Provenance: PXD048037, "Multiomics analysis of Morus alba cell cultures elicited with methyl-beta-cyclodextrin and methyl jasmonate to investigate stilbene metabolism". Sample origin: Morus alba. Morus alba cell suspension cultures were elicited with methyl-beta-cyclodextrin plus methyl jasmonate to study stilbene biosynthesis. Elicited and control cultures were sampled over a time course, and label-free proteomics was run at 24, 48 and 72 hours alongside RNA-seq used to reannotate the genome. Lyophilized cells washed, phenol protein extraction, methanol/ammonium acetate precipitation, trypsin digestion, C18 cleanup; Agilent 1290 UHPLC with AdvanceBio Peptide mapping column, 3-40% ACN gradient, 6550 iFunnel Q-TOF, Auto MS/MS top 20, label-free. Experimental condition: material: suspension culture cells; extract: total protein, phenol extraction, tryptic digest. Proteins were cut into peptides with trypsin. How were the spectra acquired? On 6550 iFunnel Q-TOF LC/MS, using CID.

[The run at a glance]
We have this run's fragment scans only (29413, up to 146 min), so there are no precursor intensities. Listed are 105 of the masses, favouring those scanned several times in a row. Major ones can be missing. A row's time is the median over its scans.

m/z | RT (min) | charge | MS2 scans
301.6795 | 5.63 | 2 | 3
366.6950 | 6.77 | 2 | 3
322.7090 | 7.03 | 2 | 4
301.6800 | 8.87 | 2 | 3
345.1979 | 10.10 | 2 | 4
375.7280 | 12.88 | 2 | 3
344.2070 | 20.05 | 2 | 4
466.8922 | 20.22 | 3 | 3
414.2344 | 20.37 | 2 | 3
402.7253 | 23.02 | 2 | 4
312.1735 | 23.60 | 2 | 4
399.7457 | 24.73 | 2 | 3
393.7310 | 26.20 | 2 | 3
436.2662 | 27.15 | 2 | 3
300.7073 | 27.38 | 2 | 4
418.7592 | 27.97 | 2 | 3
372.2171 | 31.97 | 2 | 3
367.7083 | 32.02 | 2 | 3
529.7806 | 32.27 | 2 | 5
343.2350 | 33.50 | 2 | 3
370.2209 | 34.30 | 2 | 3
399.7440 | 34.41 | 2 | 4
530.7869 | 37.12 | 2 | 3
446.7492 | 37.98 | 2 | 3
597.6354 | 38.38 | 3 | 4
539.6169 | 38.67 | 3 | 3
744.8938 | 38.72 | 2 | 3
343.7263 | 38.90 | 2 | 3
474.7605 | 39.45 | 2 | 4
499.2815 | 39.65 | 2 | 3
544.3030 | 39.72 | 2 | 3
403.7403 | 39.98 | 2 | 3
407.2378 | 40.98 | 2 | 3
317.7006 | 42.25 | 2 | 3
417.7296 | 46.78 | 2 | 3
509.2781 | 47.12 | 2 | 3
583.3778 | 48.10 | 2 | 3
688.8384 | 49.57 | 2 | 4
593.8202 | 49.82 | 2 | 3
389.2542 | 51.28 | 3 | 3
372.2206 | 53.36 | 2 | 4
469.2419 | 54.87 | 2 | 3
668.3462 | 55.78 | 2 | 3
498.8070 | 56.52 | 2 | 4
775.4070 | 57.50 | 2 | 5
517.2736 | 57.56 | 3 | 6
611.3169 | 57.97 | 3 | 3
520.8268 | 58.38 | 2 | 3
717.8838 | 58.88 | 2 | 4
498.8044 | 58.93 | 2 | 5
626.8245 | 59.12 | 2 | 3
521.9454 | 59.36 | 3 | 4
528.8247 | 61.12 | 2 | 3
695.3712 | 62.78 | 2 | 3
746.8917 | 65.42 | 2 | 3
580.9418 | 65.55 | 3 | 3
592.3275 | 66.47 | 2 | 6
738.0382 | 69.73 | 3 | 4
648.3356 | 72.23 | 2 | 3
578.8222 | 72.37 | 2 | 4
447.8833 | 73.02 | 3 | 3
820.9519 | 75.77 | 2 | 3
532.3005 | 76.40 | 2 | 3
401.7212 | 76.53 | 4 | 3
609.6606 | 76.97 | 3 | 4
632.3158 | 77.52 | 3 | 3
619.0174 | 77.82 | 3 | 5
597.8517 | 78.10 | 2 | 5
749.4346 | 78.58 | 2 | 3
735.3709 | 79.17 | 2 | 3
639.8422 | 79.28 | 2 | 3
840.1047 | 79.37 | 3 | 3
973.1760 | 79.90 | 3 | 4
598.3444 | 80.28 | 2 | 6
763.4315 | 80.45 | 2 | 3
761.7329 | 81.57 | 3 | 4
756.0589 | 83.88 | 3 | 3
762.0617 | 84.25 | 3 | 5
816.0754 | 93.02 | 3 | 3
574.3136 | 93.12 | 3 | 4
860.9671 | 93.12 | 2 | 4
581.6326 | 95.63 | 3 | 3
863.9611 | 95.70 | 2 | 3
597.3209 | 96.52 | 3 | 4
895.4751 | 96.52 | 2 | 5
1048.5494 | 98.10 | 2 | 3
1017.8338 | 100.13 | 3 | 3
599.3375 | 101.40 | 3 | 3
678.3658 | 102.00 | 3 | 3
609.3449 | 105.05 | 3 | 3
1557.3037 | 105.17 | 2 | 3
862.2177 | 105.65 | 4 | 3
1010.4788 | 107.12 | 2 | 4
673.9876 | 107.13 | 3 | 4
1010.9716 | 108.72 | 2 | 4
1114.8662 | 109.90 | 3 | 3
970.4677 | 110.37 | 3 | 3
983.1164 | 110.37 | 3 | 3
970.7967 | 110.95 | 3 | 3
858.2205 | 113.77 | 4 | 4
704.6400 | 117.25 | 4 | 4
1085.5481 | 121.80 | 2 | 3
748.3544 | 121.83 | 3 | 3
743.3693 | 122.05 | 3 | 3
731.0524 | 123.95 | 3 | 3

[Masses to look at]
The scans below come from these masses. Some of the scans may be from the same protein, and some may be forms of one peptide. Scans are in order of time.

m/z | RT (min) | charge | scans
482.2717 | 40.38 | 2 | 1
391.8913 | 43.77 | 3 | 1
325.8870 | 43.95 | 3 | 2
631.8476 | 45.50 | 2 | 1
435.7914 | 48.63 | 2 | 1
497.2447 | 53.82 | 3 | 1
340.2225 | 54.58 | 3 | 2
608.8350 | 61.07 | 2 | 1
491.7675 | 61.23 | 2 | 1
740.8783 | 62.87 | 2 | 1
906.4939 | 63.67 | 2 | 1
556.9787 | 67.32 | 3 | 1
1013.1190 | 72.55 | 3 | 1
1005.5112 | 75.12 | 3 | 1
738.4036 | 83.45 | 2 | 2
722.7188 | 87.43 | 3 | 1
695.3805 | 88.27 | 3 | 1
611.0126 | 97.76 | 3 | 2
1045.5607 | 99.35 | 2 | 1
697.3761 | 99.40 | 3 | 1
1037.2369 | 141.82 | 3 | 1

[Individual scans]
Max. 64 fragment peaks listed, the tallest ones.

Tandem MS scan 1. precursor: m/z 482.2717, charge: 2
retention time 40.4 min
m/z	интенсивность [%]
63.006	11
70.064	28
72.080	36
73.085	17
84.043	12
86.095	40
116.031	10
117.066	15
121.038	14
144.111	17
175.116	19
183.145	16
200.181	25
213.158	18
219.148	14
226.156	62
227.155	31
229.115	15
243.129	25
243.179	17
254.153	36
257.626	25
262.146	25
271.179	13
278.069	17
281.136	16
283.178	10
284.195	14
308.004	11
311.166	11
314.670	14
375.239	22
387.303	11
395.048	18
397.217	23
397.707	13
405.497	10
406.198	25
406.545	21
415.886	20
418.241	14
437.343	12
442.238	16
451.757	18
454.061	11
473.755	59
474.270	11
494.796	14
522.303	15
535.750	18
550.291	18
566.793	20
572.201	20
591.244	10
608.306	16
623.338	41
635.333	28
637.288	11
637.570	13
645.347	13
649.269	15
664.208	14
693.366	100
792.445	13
Sequences that fit:
1. K(+43.01)VGNFLSR | 0.90
Protein: UTP--glucose-1-phosphate uridylyltransferase (L484_007784, W9S3E1, Morus notabilis)
Peak identities: 72.080 = V immonium, 86.095 = L/I immonium, 144.111 = a1, 175.116 = y1, 243.179 = a2, 254.153 = b2-17, 262.146 = y2, 271.179 = b2, 311.166 = b3-17, 375.239 = y3, 442.238 = b4, 473.755 = p-17^2, 522.303 = y4, 693.366 = y6, 792.445 = y7

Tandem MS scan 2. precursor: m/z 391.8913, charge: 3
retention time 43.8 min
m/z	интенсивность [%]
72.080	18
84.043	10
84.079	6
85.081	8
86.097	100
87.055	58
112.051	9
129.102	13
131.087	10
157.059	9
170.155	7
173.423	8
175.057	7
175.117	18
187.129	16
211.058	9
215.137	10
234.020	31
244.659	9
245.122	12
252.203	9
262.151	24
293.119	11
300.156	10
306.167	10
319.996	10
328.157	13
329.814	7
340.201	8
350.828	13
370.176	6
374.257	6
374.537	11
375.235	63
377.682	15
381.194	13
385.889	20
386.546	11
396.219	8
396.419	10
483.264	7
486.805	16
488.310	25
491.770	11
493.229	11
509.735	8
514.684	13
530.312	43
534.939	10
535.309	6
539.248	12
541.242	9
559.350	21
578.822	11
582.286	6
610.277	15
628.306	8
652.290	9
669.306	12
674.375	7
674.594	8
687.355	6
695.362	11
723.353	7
Sequences that fit:
1. NSGKLDALLSR | 0.99
Protein: UTP--glucose-1-phosphate uridylyltransferase (L484_007784, W9S3E1, Morus notabilis)
Peak identities: 84.079 = K-17 immonium, 86.097 = L/I immonium, 87.055 = a1, 175.117 = y1, 244.659 = y4^2, 245.122 = y2-17, 262.151 = y2, 370.176 = b4-17, 375.235 = y3, 385.889 = p-18^3, 483.264 = b5-17, 486.805 = y9^2, 488.310 = y4, 491.770 = b10-17^2, 530.312 = y10^2, 559.350 = y5, 669.306 = b7-17, 674.375 = y6

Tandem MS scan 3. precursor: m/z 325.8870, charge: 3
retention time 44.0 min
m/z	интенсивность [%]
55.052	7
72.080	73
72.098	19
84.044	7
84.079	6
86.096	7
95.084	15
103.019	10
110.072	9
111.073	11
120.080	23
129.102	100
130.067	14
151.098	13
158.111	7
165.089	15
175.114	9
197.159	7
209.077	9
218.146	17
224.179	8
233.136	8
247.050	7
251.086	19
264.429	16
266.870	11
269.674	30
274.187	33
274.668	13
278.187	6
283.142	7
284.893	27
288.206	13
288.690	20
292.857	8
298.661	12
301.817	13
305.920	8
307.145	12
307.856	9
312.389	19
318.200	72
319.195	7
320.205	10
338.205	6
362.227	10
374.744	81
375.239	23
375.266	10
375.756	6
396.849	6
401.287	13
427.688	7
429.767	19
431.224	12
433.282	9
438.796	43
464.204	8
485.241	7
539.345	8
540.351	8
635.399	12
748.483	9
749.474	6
Sequences that fit:
1. VKLPHLIR | 0.99
Protein: Phospho-2-dehydro-3-deoxyheptonate aldolase (L484_012737, W9RWI1, Morus notabilis)
Peak identities: 72.080 = V immonium, 86.096 = L/I immonium, 110.072 = H immonium, 269.674 = y4^2, 288.206 = y2, 318.200 = y5^2, 374.744 = y6^2, 401.287 = y3, 438.796 = y7^2, 635.399 = y5, 748.483 = y6

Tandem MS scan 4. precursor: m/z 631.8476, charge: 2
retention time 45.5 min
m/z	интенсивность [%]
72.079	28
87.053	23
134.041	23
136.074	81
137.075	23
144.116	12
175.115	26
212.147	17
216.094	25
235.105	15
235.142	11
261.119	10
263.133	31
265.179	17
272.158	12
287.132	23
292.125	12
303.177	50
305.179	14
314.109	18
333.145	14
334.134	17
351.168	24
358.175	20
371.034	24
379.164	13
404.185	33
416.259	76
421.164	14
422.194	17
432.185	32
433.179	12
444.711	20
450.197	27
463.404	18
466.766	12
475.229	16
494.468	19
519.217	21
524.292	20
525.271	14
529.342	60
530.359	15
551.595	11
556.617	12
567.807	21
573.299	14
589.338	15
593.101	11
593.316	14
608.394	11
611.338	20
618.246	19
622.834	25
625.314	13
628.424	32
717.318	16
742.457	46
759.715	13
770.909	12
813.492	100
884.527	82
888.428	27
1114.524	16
Sequences that fit:
1. AGSYAANVIIQR | 0.99
Protein: Adenosine kinase (L484_013051, W9SI26, Morus notabilis)
Peak identities: 72.079 = V immonium, 136.074 = Y immonium, 216.094 = b3, 235.105 = internal-YA, 303.177 = y2, 379.164 = b4, 416.259 = y3, 432.185 = b5-18, 450.197 = b5, 524.292 = y9^2, 529.342 = y4, 567.807 = y10^2, 618.246 = b7-17, 622.834 = p-18^2, 628.424 = y5, 717.318 = b8-17, 742.457 = y6, 813.492 = y7, 884.527 = y8

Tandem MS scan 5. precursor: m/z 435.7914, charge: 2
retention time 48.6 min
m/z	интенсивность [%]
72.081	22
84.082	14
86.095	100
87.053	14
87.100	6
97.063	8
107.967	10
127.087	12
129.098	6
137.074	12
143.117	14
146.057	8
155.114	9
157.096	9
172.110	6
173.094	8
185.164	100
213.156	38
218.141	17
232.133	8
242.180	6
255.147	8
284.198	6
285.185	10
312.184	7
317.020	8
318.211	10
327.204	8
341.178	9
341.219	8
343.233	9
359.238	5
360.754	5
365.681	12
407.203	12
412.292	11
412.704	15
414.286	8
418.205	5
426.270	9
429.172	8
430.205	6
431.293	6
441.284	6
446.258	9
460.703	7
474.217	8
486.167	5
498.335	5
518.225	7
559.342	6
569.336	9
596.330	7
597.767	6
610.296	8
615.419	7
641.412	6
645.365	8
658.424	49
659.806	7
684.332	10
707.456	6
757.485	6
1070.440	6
Sequences that fit:
1. LVNLLKK(+43.01) | 0.45
2. LVNLLK(+43.01)K | 0.45
The peaks do not settle the modification site.
Protein: DJ-1/PfpI domain-containing protein (L484_018673, W9S9W0, Morus notabilis)
Peak identities (top candidate): 72.081 = V immonium, 86.095 = L/I immonium, 87.053 = N immonium, 87.100 = L/I immonium isotope, 173.094 = y1-17, 185.164 = a2, 213.156 = b2, 318.211 = y2, 327.204 = b3, 431.293 = y3, 658.424 = y5, 757.485 = y6

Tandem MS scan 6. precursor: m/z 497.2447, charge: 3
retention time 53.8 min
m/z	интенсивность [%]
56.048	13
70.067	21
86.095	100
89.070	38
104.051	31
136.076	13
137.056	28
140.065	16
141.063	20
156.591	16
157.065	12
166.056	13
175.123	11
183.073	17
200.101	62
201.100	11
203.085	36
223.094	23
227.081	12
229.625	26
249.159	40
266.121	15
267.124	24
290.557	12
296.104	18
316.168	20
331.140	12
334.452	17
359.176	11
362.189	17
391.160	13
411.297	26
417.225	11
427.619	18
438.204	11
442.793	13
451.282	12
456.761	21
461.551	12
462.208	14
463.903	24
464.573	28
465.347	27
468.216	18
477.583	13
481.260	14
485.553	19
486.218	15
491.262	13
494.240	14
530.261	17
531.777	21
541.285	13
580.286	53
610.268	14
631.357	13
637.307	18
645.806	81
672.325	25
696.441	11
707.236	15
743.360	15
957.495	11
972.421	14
Sequences that fit:
1. AQMTAMLAMTQHR | 0.90
Protein: phosphoglycerate mutase (2,3-diphosphoglycerate-dependent) (L484_021546, W9S0M8, Morus notabilis)
Peak identities: 86.095 = L/I immonium, 104.051 = M immonium, 156.591 = y2^2, 183.073 = b2-17, 200.101 = b2, 316.168 = internal-AML, 331.140 = b3, 494.240 = y8^2, 541.285 = y4, 580.286 = y10^2, 637.307 = y11-17^2, 645.806 = y11^2, 672.325 = y5, 743.360 = y6

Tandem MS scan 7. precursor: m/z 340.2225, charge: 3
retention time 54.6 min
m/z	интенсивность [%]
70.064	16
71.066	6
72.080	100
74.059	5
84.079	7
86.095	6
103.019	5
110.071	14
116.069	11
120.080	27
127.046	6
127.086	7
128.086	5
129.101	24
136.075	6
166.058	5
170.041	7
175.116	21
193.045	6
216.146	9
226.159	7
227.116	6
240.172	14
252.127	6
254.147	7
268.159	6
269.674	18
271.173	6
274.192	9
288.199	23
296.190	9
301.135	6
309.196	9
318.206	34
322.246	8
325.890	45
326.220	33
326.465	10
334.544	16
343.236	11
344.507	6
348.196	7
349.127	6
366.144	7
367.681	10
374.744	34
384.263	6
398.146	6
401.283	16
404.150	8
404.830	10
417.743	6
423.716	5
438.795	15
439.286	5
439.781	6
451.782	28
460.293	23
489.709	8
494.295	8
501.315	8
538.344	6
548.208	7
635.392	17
Compared with scan 3, this peptide measures about 43.01 Da heavier. Shared peaks include scan 3's y2, y3, y4^2, y5, y5^2 and y6^2. Moved by the same mass, divided by the ion's charge: that scan's y7^2 to 460.293.
Sequences that fit:
1. VK(+43.01)LPHLIR | 0.85
2. (+43.01)-VKLPHLIR | 0.05
The peaks do not settle the modification site.
Protein: Phospho-2-dehydro-3-deoxyheptonate aldolase (L484_012737, W9RWI1, Morus notabilis)
Peak identities (top candidate): 70.064 = P immonium, 72.080 = V immonium, 86.095 = L/I immonium, 110.071 = H immonium, 127.086 = b2-18^2, 175.116 = y1, 254.147 = b2-17, 269.674 = y4^2, 271.173 = b2, 288.199 = y2, 318.206 = y5^2, 334.544 = p-17^3, 374.744 = y6^2, 384.263 = b3, 401.283 = y3, 451.782 = y7-17^2, 460.293 = y7^2, 538.344 = y4, 635.392 = y5

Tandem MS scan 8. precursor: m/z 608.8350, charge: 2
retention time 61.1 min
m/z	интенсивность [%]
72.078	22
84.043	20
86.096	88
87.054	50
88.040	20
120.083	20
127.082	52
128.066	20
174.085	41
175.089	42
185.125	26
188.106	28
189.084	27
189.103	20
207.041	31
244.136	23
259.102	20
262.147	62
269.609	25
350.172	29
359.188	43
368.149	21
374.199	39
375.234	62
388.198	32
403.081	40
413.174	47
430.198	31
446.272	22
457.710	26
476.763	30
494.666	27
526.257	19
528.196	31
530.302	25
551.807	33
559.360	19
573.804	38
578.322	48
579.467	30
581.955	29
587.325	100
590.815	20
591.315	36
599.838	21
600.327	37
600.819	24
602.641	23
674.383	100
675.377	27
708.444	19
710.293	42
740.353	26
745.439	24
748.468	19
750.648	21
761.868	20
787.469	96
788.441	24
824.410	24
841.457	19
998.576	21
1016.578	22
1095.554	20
Against scan 2, this peptide measures about 43.00 Da heavier. Recurring here: that scan's y2, y3, y5 and y6. Moved by the same mass, divided by the ion's charge: that scan's y10^2 to 551.807.
Sequences that fit:
1. NSGK(+43.01)LDALLSR | 0.90
Protein: UTP--glucose-1-phosphate uridylyltransferase (L484_007784, W9S3E1, Morus notabilis)
Peak identities: 86.096 = L/I immonium, 87.054 = a1, 88.040 = D immonium, 174.085 = a2, 244.136 = y2-18, 259.102 = b3, 262.147 = y2, 375.234 = y3, 413.174 = b4-17, 430.198 = b4, 526.257 = b5-17, 551.807 = y10^2, 559.360 = y5, 599.838 = p-18^2, 600.327 = p-17^2, 674.383 = y6, 787.469 = y7, 824.410 = b8-18, 998.576 = y9-17

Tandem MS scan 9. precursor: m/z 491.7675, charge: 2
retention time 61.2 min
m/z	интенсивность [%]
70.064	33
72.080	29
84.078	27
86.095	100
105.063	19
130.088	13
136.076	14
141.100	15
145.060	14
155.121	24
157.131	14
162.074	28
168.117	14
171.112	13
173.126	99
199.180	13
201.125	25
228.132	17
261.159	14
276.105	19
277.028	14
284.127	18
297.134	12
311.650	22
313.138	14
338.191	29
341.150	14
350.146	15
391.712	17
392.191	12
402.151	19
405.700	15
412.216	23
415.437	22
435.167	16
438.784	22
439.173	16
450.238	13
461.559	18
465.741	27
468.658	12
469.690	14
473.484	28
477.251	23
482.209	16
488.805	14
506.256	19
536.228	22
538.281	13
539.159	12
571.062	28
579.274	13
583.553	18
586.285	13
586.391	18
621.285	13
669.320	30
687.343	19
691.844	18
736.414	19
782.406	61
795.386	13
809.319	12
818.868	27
Sequences that fit:
1. SIIMYLDK | 0.90
Protein: phosphoglycerate mutase (2,3-diphosphoglycerate-dependent) (L484_021546, W9S0M8, Morus notabilis)
Peak identities: 86.095 = L/I immonium, 130.088 = y1-17, 136.076 = Y immonium, 173.126 = a2, 201.125 = b2, 391.712 = y6^2, 538.281 = y4, 669.320 = y5, 782.406 = y6

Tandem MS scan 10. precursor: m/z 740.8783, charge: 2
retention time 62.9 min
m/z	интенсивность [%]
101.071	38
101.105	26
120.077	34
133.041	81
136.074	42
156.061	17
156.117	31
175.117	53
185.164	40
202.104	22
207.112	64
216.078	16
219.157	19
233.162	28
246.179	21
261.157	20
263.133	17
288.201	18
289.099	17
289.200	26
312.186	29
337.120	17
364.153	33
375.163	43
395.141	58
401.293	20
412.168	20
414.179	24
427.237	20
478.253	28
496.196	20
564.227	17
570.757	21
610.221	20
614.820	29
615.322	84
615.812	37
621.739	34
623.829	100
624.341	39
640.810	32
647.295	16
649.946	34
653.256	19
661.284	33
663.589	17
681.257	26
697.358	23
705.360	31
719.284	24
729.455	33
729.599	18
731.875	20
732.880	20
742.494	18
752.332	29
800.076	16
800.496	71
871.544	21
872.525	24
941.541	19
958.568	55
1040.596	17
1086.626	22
Sequences that fit:
1. AYC(+57.02)QSAATLNLLR | 0.90
Protein: Phospho-2-dehydro-3-deoxyheptonate aldolase (L484_012737, W9RWI1, Morus notabilis)
Peak identities: 101.071 = Q immonium, 133.041 = C(cam) immonium, 136.074 = Y immonium, 175.117 = y1, 207.112 = a2, 288.201 = y2, 395.141 = b3, 401.293 = y3, 610.221 = b5, 614.820 = y11-18^2, 615.322 = y11-17^2, 623.829 = y11^2, 681.257 = b6, 705.360 = y12^2, 729.455 = y6, 731.875 = p-18^2, 800.496 = y7, 871.544 = y8, 941.541 = y9-17, 958.568 = y9, 1086.626 = y10

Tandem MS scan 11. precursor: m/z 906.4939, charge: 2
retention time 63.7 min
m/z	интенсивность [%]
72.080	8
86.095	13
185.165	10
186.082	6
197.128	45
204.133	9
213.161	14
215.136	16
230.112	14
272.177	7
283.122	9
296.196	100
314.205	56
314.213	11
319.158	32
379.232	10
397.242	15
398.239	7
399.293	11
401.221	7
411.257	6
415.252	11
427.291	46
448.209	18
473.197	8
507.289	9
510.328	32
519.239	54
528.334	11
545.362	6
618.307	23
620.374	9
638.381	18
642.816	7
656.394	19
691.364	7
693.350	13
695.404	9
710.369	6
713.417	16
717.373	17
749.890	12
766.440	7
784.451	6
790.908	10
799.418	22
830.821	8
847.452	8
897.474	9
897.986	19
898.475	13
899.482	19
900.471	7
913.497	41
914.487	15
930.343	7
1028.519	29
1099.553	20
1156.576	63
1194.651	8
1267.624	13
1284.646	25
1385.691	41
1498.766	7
Sequences that fit:
1. ITVITQGADPVVVAEDGK | 0.99
Protein: Adenosine kinase (L484_013051, W9SI26, Morus notabilis)
Peak identities: 72.080 = V immonium, 86.095 = L/I immonium, 197.128 = b2-18, 204.133 = y2, 215.136 = b2, 230.112 = internal-TQ, 296.196 = b3-18, 314.205 = b3, 319.158 = y3, 399.293 = a4, 415.252 = internal-TVIT, 427.291 = b4, 448.209 = y4, 510.328 = b5-18, 519.239 = y5, 528.334 = b5, 618.307 = y6, 638.381 = b6-18, 642.816 = y13^2, 656.394 = b6, 693.350 = y14^2, 695.404 = b7-18, 713.417 = b7, 717.373 = y7, 749.890 = y15^2, 766.440 = b8-18, 784.451 = b8, 790.908 = y16-17^2, 799.418 = y16^2, 897.474 = p-18^2, 897.986 = p-17^2, 899.482 = b9, 913.497 = y9, 1028.519 = y10, 1099.553 = y11, 1156.576 = y12, 1194.651 = b12, 1267.624 = y13-17, 1284.646 = y13, 1385.691 = y14, 1498.766 = y15

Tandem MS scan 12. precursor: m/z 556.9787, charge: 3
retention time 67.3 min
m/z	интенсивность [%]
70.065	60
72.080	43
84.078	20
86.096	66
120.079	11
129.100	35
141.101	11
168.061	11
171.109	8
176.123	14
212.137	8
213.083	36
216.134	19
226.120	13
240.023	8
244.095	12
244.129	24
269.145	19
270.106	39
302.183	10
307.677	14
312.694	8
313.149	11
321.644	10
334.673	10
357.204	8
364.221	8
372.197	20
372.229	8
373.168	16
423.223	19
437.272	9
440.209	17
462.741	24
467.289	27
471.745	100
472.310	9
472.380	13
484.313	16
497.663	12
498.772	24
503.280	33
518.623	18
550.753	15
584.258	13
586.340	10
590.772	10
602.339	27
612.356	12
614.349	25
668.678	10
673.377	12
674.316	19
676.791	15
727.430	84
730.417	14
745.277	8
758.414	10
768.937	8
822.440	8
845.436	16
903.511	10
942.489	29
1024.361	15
Sequences that fit:
1. SGVKLEIPDGAVLENK | 0.99
Protein: UTP--glucose-1-phosphate uridylyltransferase (L484_007784, W9S3E1, Morus notabilis)
Peak identities: 70.065 = P immonium, 72.080 = V immonium, 86.096 = L/I immonium, 216.134 = a3, 226.120 = b3-18, 244.129 = b3, 270.106 = internal-PDG, 307.677 = b6^2, 364.221 = b7^2, 372.229 = b4, 373.168 = y3-17, 423.223 = y8^2, 462.741 = y9-18^2, 467.289 = b5-18, 471.745 = y9^2, 484.313 = internal-KLEI, 498.772 = b10^2, 503.280 = y4, 602.339 = y5, 614.349 = b6, 673.377 = y6, 727.430 = b7, 730.417 = y7, 845.436 = y8, 942.489 = y9

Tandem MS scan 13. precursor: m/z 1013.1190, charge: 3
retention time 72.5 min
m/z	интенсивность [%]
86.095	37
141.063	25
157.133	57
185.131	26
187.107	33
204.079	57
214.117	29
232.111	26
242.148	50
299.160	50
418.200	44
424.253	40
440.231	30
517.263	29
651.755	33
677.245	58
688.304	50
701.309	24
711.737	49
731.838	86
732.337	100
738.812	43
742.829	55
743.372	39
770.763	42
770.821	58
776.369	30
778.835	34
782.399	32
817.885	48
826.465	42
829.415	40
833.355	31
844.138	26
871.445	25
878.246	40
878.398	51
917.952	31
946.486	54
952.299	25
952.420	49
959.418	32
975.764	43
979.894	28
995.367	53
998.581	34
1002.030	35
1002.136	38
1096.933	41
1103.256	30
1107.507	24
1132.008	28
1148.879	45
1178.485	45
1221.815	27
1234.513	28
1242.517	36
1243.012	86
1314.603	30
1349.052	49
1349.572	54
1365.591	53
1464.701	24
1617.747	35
Sequences that fit:
1. LAGVNVQYYEDETAPTGTC(+57.02)AVC(+57.02)VVGGER, carrying a sodium ion in place of a proton (+21.982 Da) at an undetermined site | 0.40
2. other | 0.60
Protein: Adenosine kinase (L484_013051, W9SI26, Morus notabilis), if the peptide is right
Peak identities: 86.095 = L/I immonium, 157.133 = a2, 185.131 = b2, 214.117 = internal-VGG, 242.148 = b3, 418.200 = y4, 517.263 = y5, 731.838 = y14^2, 732.337 = y14^2 isotope, 776.369 = y7, 817.885 = y16^2, 946.486 = y9, 1178.485 = y21^2, 1242.517 = y22^2, 1243.012 = y22^2 isotope, 1349.052 = y24^2, 1365.591 = y13, 1617.747 = y16-17

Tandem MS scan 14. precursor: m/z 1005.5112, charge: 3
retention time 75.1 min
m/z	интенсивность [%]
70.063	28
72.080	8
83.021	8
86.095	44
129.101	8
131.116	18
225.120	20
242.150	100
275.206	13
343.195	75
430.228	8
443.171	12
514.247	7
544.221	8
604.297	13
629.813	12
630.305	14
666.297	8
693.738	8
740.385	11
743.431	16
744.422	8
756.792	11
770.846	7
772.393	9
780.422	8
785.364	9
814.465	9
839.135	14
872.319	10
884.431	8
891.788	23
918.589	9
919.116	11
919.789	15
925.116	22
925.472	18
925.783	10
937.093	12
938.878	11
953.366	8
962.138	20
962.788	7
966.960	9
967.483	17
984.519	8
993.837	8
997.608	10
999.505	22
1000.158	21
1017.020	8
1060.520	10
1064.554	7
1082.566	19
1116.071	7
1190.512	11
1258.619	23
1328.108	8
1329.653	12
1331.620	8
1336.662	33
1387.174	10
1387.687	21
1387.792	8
Sequences that fit:
1. IQTPTDEVVVPYETLAPTSDDPEEIKK | 0.90
Protein: UTP--glucose-1-phosphate uridylyltransferase (L484_007784, W9S3E1, Morus notabilis)
Peak identities: 70.063 = P immonium, 72.080 = V immonium, 86.095 = L/I immonium, 129.101 = y1-18, 225.120 = b2-17, 242.150 = b2, 275.206 = y2, 343.195 = b3, 604.297 = internal-PYETL, 629.813 = y11^2, 743.431 = y6, 772.393 = y14^2, 785.364 = b7, 884.431 = b8, 966.960 = y17^2, 999.505 = p-18^3, 1060.520 = y9, 1064.554 = b10-18, 1082.566 = b10, 1258.619 = y11, 1329.653 = y12, 1336.662 = y24^2, 1387.174 = y25^2, 1387.687 = y25^2 isotope

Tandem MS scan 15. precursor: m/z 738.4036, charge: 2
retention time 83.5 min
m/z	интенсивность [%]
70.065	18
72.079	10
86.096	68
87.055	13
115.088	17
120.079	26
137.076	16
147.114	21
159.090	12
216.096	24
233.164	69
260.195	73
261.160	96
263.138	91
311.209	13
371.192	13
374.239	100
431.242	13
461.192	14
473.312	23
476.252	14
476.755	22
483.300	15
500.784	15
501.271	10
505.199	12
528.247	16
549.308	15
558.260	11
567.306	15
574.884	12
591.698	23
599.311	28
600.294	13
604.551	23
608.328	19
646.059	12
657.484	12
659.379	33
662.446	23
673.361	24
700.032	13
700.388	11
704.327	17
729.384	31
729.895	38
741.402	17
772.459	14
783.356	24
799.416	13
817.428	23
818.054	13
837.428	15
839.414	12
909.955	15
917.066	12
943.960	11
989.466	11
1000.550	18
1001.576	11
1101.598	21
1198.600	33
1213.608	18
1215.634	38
Sequences that fit:
1. IFNTNNLWVNLK | 0.99
Protein: UTP--glucose-1-phosphate uridylyltransferase (L484_007784, W9S3E1, Morus notabilis)
Peak identities: 72.079 = V immonium, 86.096 = L/I immonium, 87.055 = N immonium, 120.079 = F immonium, 147.114 = y1, 159.090 = W immonium, 216.096 = internal-NT, 233.164 = a2, 260.195 = y2, 261.160 = b2, 374.239 = y3, 473.312 = y4, 476.252 = b4, 500.784 = y8^2, 599.311 = y10-18^2, 608.328 = y10^2, 659.379 = y5, 673.361 = y11-17^2, 704.327 = b6, 729.384 = p-18^2, 729.895 = p-17^2, 772.459 = y6, 799.416 = b7-18, 817.428 = b7, 1000.550 = y8, 1101.598 = y9, 1198.600 = b10-18, 1215.634 = y10

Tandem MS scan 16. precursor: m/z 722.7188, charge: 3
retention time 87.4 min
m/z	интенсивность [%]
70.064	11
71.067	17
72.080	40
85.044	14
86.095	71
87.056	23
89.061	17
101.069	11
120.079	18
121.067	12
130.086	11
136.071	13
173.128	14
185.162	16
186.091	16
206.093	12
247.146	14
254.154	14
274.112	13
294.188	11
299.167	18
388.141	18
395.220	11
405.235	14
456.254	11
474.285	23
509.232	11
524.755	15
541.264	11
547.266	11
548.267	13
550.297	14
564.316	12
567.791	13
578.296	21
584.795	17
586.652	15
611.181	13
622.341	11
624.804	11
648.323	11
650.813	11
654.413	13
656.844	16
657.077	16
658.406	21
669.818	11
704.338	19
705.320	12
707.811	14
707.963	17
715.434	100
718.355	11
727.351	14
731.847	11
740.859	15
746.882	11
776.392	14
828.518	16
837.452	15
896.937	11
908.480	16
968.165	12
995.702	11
Sequences that fit:
1. GKE(+14.02)YVFVANSDNLGAIVDLK | 0.25
2. GK(+14.02)EYVFVANSDNLGAIVDLK | 0.15
3. other | 0.60
The peaks do not settle the modification site.
Protein: UTP--glucose-1-phosphate uridylyltransferase (L484_007784, W9S3E1, Morus notabilis), if the peptide is right
Peak identities (top candidate): 72.080 = V immonium, 86.095 = L/I immonium, 87.056 = N immonium, 120.079 = F immonium, 130.086 = y1-17, 294.188 = y5^2, 388.141 = internal-ANSD, 474.285 = y4, 656.844 = y13-17^2, 658.406 = y6, 669.818 = b12^2, 715.434 = y7, 828.518 = y8, 837.452 = b7, 908.480 = b8

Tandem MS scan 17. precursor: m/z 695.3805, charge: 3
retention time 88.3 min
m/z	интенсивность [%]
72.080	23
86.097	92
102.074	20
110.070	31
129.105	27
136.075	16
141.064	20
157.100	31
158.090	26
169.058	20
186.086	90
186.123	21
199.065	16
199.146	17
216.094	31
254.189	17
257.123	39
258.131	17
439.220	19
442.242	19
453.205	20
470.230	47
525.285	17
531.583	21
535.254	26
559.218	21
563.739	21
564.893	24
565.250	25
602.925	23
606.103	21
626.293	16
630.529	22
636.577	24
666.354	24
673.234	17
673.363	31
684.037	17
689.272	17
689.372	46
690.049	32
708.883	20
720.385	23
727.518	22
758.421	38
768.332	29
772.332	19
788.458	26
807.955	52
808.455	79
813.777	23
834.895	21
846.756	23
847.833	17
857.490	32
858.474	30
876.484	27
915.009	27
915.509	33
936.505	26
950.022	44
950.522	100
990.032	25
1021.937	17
Sequences that fit:
1. ANANVVVASVEDKLEIVASR | 0.90
Protein: DJ-1/PfpI domain-containing protein (L484_018673, W9S9W0, Morus notabilis)
Peak identities: 72.080 = V immonium, 86.097 = L/I immonium, 158.090 = a2, 169.058 = b2-17, 186.086 = b2, 257.123 = b3, 442.242 = a5, 453.205 = b5-17, 470.230 = b5, 673.363 = y12^2, 689.372 = p-18^3, 708.883 = y13^2, 758.421 = y14^2, 807.955 = y15^2, 808.455 = y15^2 isotope, 857.490 = y16^2, 876.484 = b17^2, 950.022 = y18^2

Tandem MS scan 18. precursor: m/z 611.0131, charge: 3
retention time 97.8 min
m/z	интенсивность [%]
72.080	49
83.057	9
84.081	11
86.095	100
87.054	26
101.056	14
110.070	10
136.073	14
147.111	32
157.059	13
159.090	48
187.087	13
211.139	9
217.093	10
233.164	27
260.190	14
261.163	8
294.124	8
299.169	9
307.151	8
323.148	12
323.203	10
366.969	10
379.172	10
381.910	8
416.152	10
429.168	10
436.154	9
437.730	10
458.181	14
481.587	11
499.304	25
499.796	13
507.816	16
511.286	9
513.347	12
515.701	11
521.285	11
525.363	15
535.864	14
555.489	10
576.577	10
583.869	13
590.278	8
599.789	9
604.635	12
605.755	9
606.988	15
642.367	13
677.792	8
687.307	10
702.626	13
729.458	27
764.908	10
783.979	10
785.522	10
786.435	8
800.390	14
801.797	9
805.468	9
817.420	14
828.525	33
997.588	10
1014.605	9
Sequences that fit:
1. IFNTNNLWVNLK(+43.01)AIK | 0.30
2. IFNTNNLWVNLKAIK(+43.01) | 0.05
3. other | 0.65
The peaks do not settle the modification site.
Protein: UTP--glucose-1-phosphate uridylyltransferase (L484_007784, W9S3E1, Morus notabilis), if the peptide is right
Peak identities (top candidate): 72.080 = V immonium, 84.081 = K-17 immonium, 86.095 = L/I immonium, 87.054 = N immonium, 147.111 = y1, 159.090 = W immonium, 233.164 = a2, 261.163 = b2, 499.304 = y8-17^2, 507.816 = y8^2, 687.307 = b6-17, 729.458 = y6, 786.435 = b13^2, 800.390 = b7-17, 817.420 = b7, 828.525 = y7, 997.588 = y8-17, 1014.605 = y8

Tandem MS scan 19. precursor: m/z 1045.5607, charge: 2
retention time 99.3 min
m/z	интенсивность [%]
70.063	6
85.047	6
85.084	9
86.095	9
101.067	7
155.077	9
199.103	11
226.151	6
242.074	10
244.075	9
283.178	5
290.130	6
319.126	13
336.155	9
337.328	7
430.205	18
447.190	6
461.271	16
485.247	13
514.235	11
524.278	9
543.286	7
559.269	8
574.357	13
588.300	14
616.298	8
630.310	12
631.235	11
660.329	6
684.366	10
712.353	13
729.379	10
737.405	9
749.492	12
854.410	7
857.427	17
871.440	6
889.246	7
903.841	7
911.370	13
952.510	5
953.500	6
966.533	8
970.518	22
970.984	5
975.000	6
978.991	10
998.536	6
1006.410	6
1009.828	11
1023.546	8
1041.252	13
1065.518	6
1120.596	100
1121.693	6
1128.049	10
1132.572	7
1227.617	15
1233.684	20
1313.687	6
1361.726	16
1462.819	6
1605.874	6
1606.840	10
Sequences that fit:
1. VAQWMLQIPGATGYIGSIGK | 0.99
Protein: Adenosine kinase (L484_013051, W9SI26, Morus notabilis)
Peak identities: 70.063 = P immonium, 86.095 = L/I immonium, 461.271 = y5, 485.247 = b4, 559.269 = internal-QWML, 574.357 = y6, 588.300 = a5, 616.298 = b5, 712.353 = b6-17, 729.379 = b6, 737.405 = y7, 857.427 = b7, 952.510 = b8-18, 953.500 = b8-17, 966.533 = y10, 970.518 = b8, 1023.546 = y11, 1120.596 = y12, 1233.684 = y13, 1361.726 = y14, 1605.874 = y16

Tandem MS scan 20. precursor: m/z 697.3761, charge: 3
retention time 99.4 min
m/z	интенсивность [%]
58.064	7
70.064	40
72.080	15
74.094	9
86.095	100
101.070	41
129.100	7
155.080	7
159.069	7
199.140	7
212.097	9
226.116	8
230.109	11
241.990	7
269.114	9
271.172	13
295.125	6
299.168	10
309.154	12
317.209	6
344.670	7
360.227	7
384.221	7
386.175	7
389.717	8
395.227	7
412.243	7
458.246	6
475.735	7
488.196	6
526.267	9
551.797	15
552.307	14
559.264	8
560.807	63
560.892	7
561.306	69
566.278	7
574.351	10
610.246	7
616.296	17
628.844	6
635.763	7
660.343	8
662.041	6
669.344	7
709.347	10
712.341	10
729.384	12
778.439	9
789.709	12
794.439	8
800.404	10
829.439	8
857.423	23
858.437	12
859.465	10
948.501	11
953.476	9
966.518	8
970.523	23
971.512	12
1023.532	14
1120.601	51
Same neutral mass as scan 19, in a different charge state and at about the same time. The peaks in common include scan 19's b5, b6, b7, b8, y6, y10, y11 and y12.
Sequences that fit:
1. VAQWMLQIPGATGYIGSIGK | 0.90
Protein: Adenosine kinase (L484_013051, W9SI26, Morus notabilis)
Peak identities: 70.064 = P immonium, 72.080 = V immonium, 86.095 = L/I immonium, 101.070 = Q immonium, 155.080 = internal-PG, 226.116 = internal-PGA, 271.172 = a3, 299.168 = b3, 551.797 = y12-18^2, 560.807 = y12^2, 561.306 = y12^2 isotope, 574.351 = y6, 616.296 = b5, 712.341 = b6-17, 729.384 = b6, 794.439 = y8, 829.439 = a7, 857.423 = b7, 948.501 = y10-18, 953.476 = b8-17, 966.518 = y10, 970.523 = b8, 1023.532 = y11, 1120.601 = y12

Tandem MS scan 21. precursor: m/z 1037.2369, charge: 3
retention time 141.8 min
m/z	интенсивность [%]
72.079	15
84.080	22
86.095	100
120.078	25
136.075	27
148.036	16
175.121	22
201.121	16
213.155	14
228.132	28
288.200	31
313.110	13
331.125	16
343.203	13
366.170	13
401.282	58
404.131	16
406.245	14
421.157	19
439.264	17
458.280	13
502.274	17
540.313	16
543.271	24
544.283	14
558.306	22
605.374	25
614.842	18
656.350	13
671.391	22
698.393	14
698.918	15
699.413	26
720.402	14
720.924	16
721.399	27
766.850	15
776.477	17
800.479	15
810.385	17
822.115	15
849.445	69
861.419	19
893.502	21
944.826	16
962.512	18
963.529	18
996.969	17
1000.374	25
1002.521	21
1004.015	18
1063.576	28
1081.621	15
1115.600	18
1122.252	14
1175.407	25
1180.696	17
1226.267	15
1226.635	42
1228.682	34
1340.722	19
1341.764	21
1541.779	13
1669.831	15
Sequences that fit:
1. FLPVK(+43.01)ATSDLLLVQSDLYTLEDGFIIR | 0.65
2. (+43.01)-FLPVKATSDLLLVQSDLYTLEDGFIIR | 0.15
3. other | 0.20
The peaks do not settle the modification site.
Protein: UTP--glucose-1-phosphate uridylyltransferase (L484_007784, W9S3E1, Morus notabilis), if the peptide is right
Peak identities (top candidate): 72.079 = V immonium, 86.095 = L/I immonium, 120.078 = F immonium, 136.075 = Y immonium, 175.121 = y1, 228.132 = internal-VQ, 288.200 = y2, 313.110 = internal-QSD-18, 331.125 = internal-QSD, 401.282 = y3, 439.264 = b4-18, 540.313 = internal-PVK(+43.01)AT, 558.306 = b10^2, 605.374 = y5, 614.842 = b11^2, 671.391 = b12^2, 699.413 = b6, 720.402 = y6, 720.924 = b13^2, 849.445 = y7, 962.512 = y8, 1002.521 = b9, 1063.576 = y9, 1115.600 = b10, 1226.635 = y10, 1228.682 = b11, 1341.764 = b12, 1541.779 = y13, 1669.831 = y14

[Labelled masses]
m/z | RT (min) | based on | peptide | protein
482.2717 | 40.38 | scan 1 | K(+43.01)VGNFLSR | UTP--glucose-1-phosphate uridylyltransferase (W9S3E1)
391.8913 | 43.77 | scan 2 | NSGKLDALLSR | UTP--glucose-1-phosphate uridylyltransferase (W9S3E1)
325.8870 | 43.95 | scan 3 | VKLPHLIR | Phospho-2-dehydro-3-deoxyheptonate aldolase (W9RWI1)
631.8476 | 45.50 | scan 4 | AGSYAANVIIQR | Adenosine kinase (W9SI26)
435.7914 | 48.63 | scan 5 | LVNLLKK(+43.01) (site uncertain) | DJ-1/PfpI domain-containing protein (W9S9W0)
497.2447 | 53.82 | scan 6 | AQMTAMLAMTQHR | phosphoglycerate mutase (2,3-diphosphoglycerate-dependent) (W9S0M8)
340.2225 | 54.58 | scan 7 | VK(+43.01)LPHLIR (site uncertain) | Phospho-2-dehydro-3-deoxyheptonate aldolase (W9RWI1)
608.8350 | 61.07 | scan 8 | NSGK(+43.01)LDALLSR | UTP--glucose-1-phosphate uridylyltransferase (W9S3E1)
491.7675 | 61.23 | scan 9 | SIIMYLDK | phosphoglycerate mutase (2,3-diphosphoglycerate-dependent) (W9S0M8)
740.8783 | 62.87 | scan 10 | AYC(+57.02)QSAATLNLLR | Phospho-2-dehydro-3-deoxyheptonate aldolase (W9RWI1)
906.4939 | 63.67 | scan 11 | ITVITQGADPVVVAEDGK | Adenosine kinase (W9SI26)
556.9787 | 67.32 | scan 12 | SGVKLEIPDGAVLENK | UTP--glucose-1-phosphate uridylyltransferase (W9S3E1)
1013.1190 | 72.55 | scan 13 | LAGVNVQYYEDETAPTGTC(+57.02)AVC(+57.02)VVGGER plus a sodium ion in place of a proton (+21.982 Da), site not determined (only a guess) | Adenosine kinase (W9SI26), if the peptide is right
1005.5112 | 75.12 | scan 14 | IQTPTDEVVVPYETLAPTSDDPEEIKK | UTP--glucose-1-phosphate uridylyltransferase (W9S3E1)
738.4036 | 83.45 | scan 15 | IFNTNNLWVNLK | UTP--glucose-1-phosphate uridylyltransferase (W9S3E1)
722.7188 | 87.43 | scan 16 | GKE(+14.02)YVFVANSDNLGAIVDLK (only a guess) | UTP--glucose-1-phosphate uridylyltransferase (W9S3E1), if the peptide is right
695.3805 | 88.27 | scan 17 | ANANVVVASVEDKLEIVASR | DJ-1/PfpI domain-containing protein (W9S9W0)
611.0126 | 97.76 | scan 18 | IFNTNNLWVNLK(+43.01)AIK (only a guess) | UTP--glucose-1-phosphate uridylyltransferase (W9S3E1), if the peptide is right
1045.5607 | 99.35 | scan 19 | VAQWMLQIPGATGYIGSIGK | Adenosine kinase (W9SI26)
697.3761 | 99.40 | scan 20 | VAQWMLQIPGATGYIGSIGK | Adenosine kinase (W9SI26)
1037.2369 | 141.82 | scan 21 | FLPVK(+43.01)ATSDLLLVQSDLYTLEDGFIIR (uncertain) | UTP--glucose-1-phosphate uridylyltransferase (W9S3E1), if the peptide is right

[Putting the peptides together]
- Scans 1, 2, 8, 12, 14 and 15: 5 peptides of UTP--glucose-1-phosphate uridylyltransferase (L484_007784, W9S3E1, Morus notabilis). These scans cover residues 57-83, 209-219, 299-310, 410-417 and 454-469 of its 688 residues. Scans 16, 18 and 21 may belong here too.
- Scans 3, 7 and 10: 2 peptides of Phospho-2-dehydro-3-deoxyheptonate aldolase (L484_012737, W9RWI1, Morus notabilis). These scans cover residues 246-258 and 418-425 of its 550 residues.
- Scans 4, 11, 19 and 20: 3 peptides of Adenosine kinase (L484_013051, W9SI26, Morus notabilis). These scans cover residues 70-89, 257-274 and 318-329 of its 341 residues. Scan 13 may belong here too.
- Scans 5 and 17: 2 peptides of DJ-1/PfpI domain-containing protein (L484_018673, W9S9W0, Morus notabilis). These scans cover residues 237-256 and 295-301 of its 395 residues.
- Scans 6 and 9: 2 peptides of phosphoglycerate mutase (2,3-diphosphoglycerate-dependent) (L484_021546, W9S0M8, Morus notabilis). These scans cover residues 150-162 and 279-286 of its 345 residues.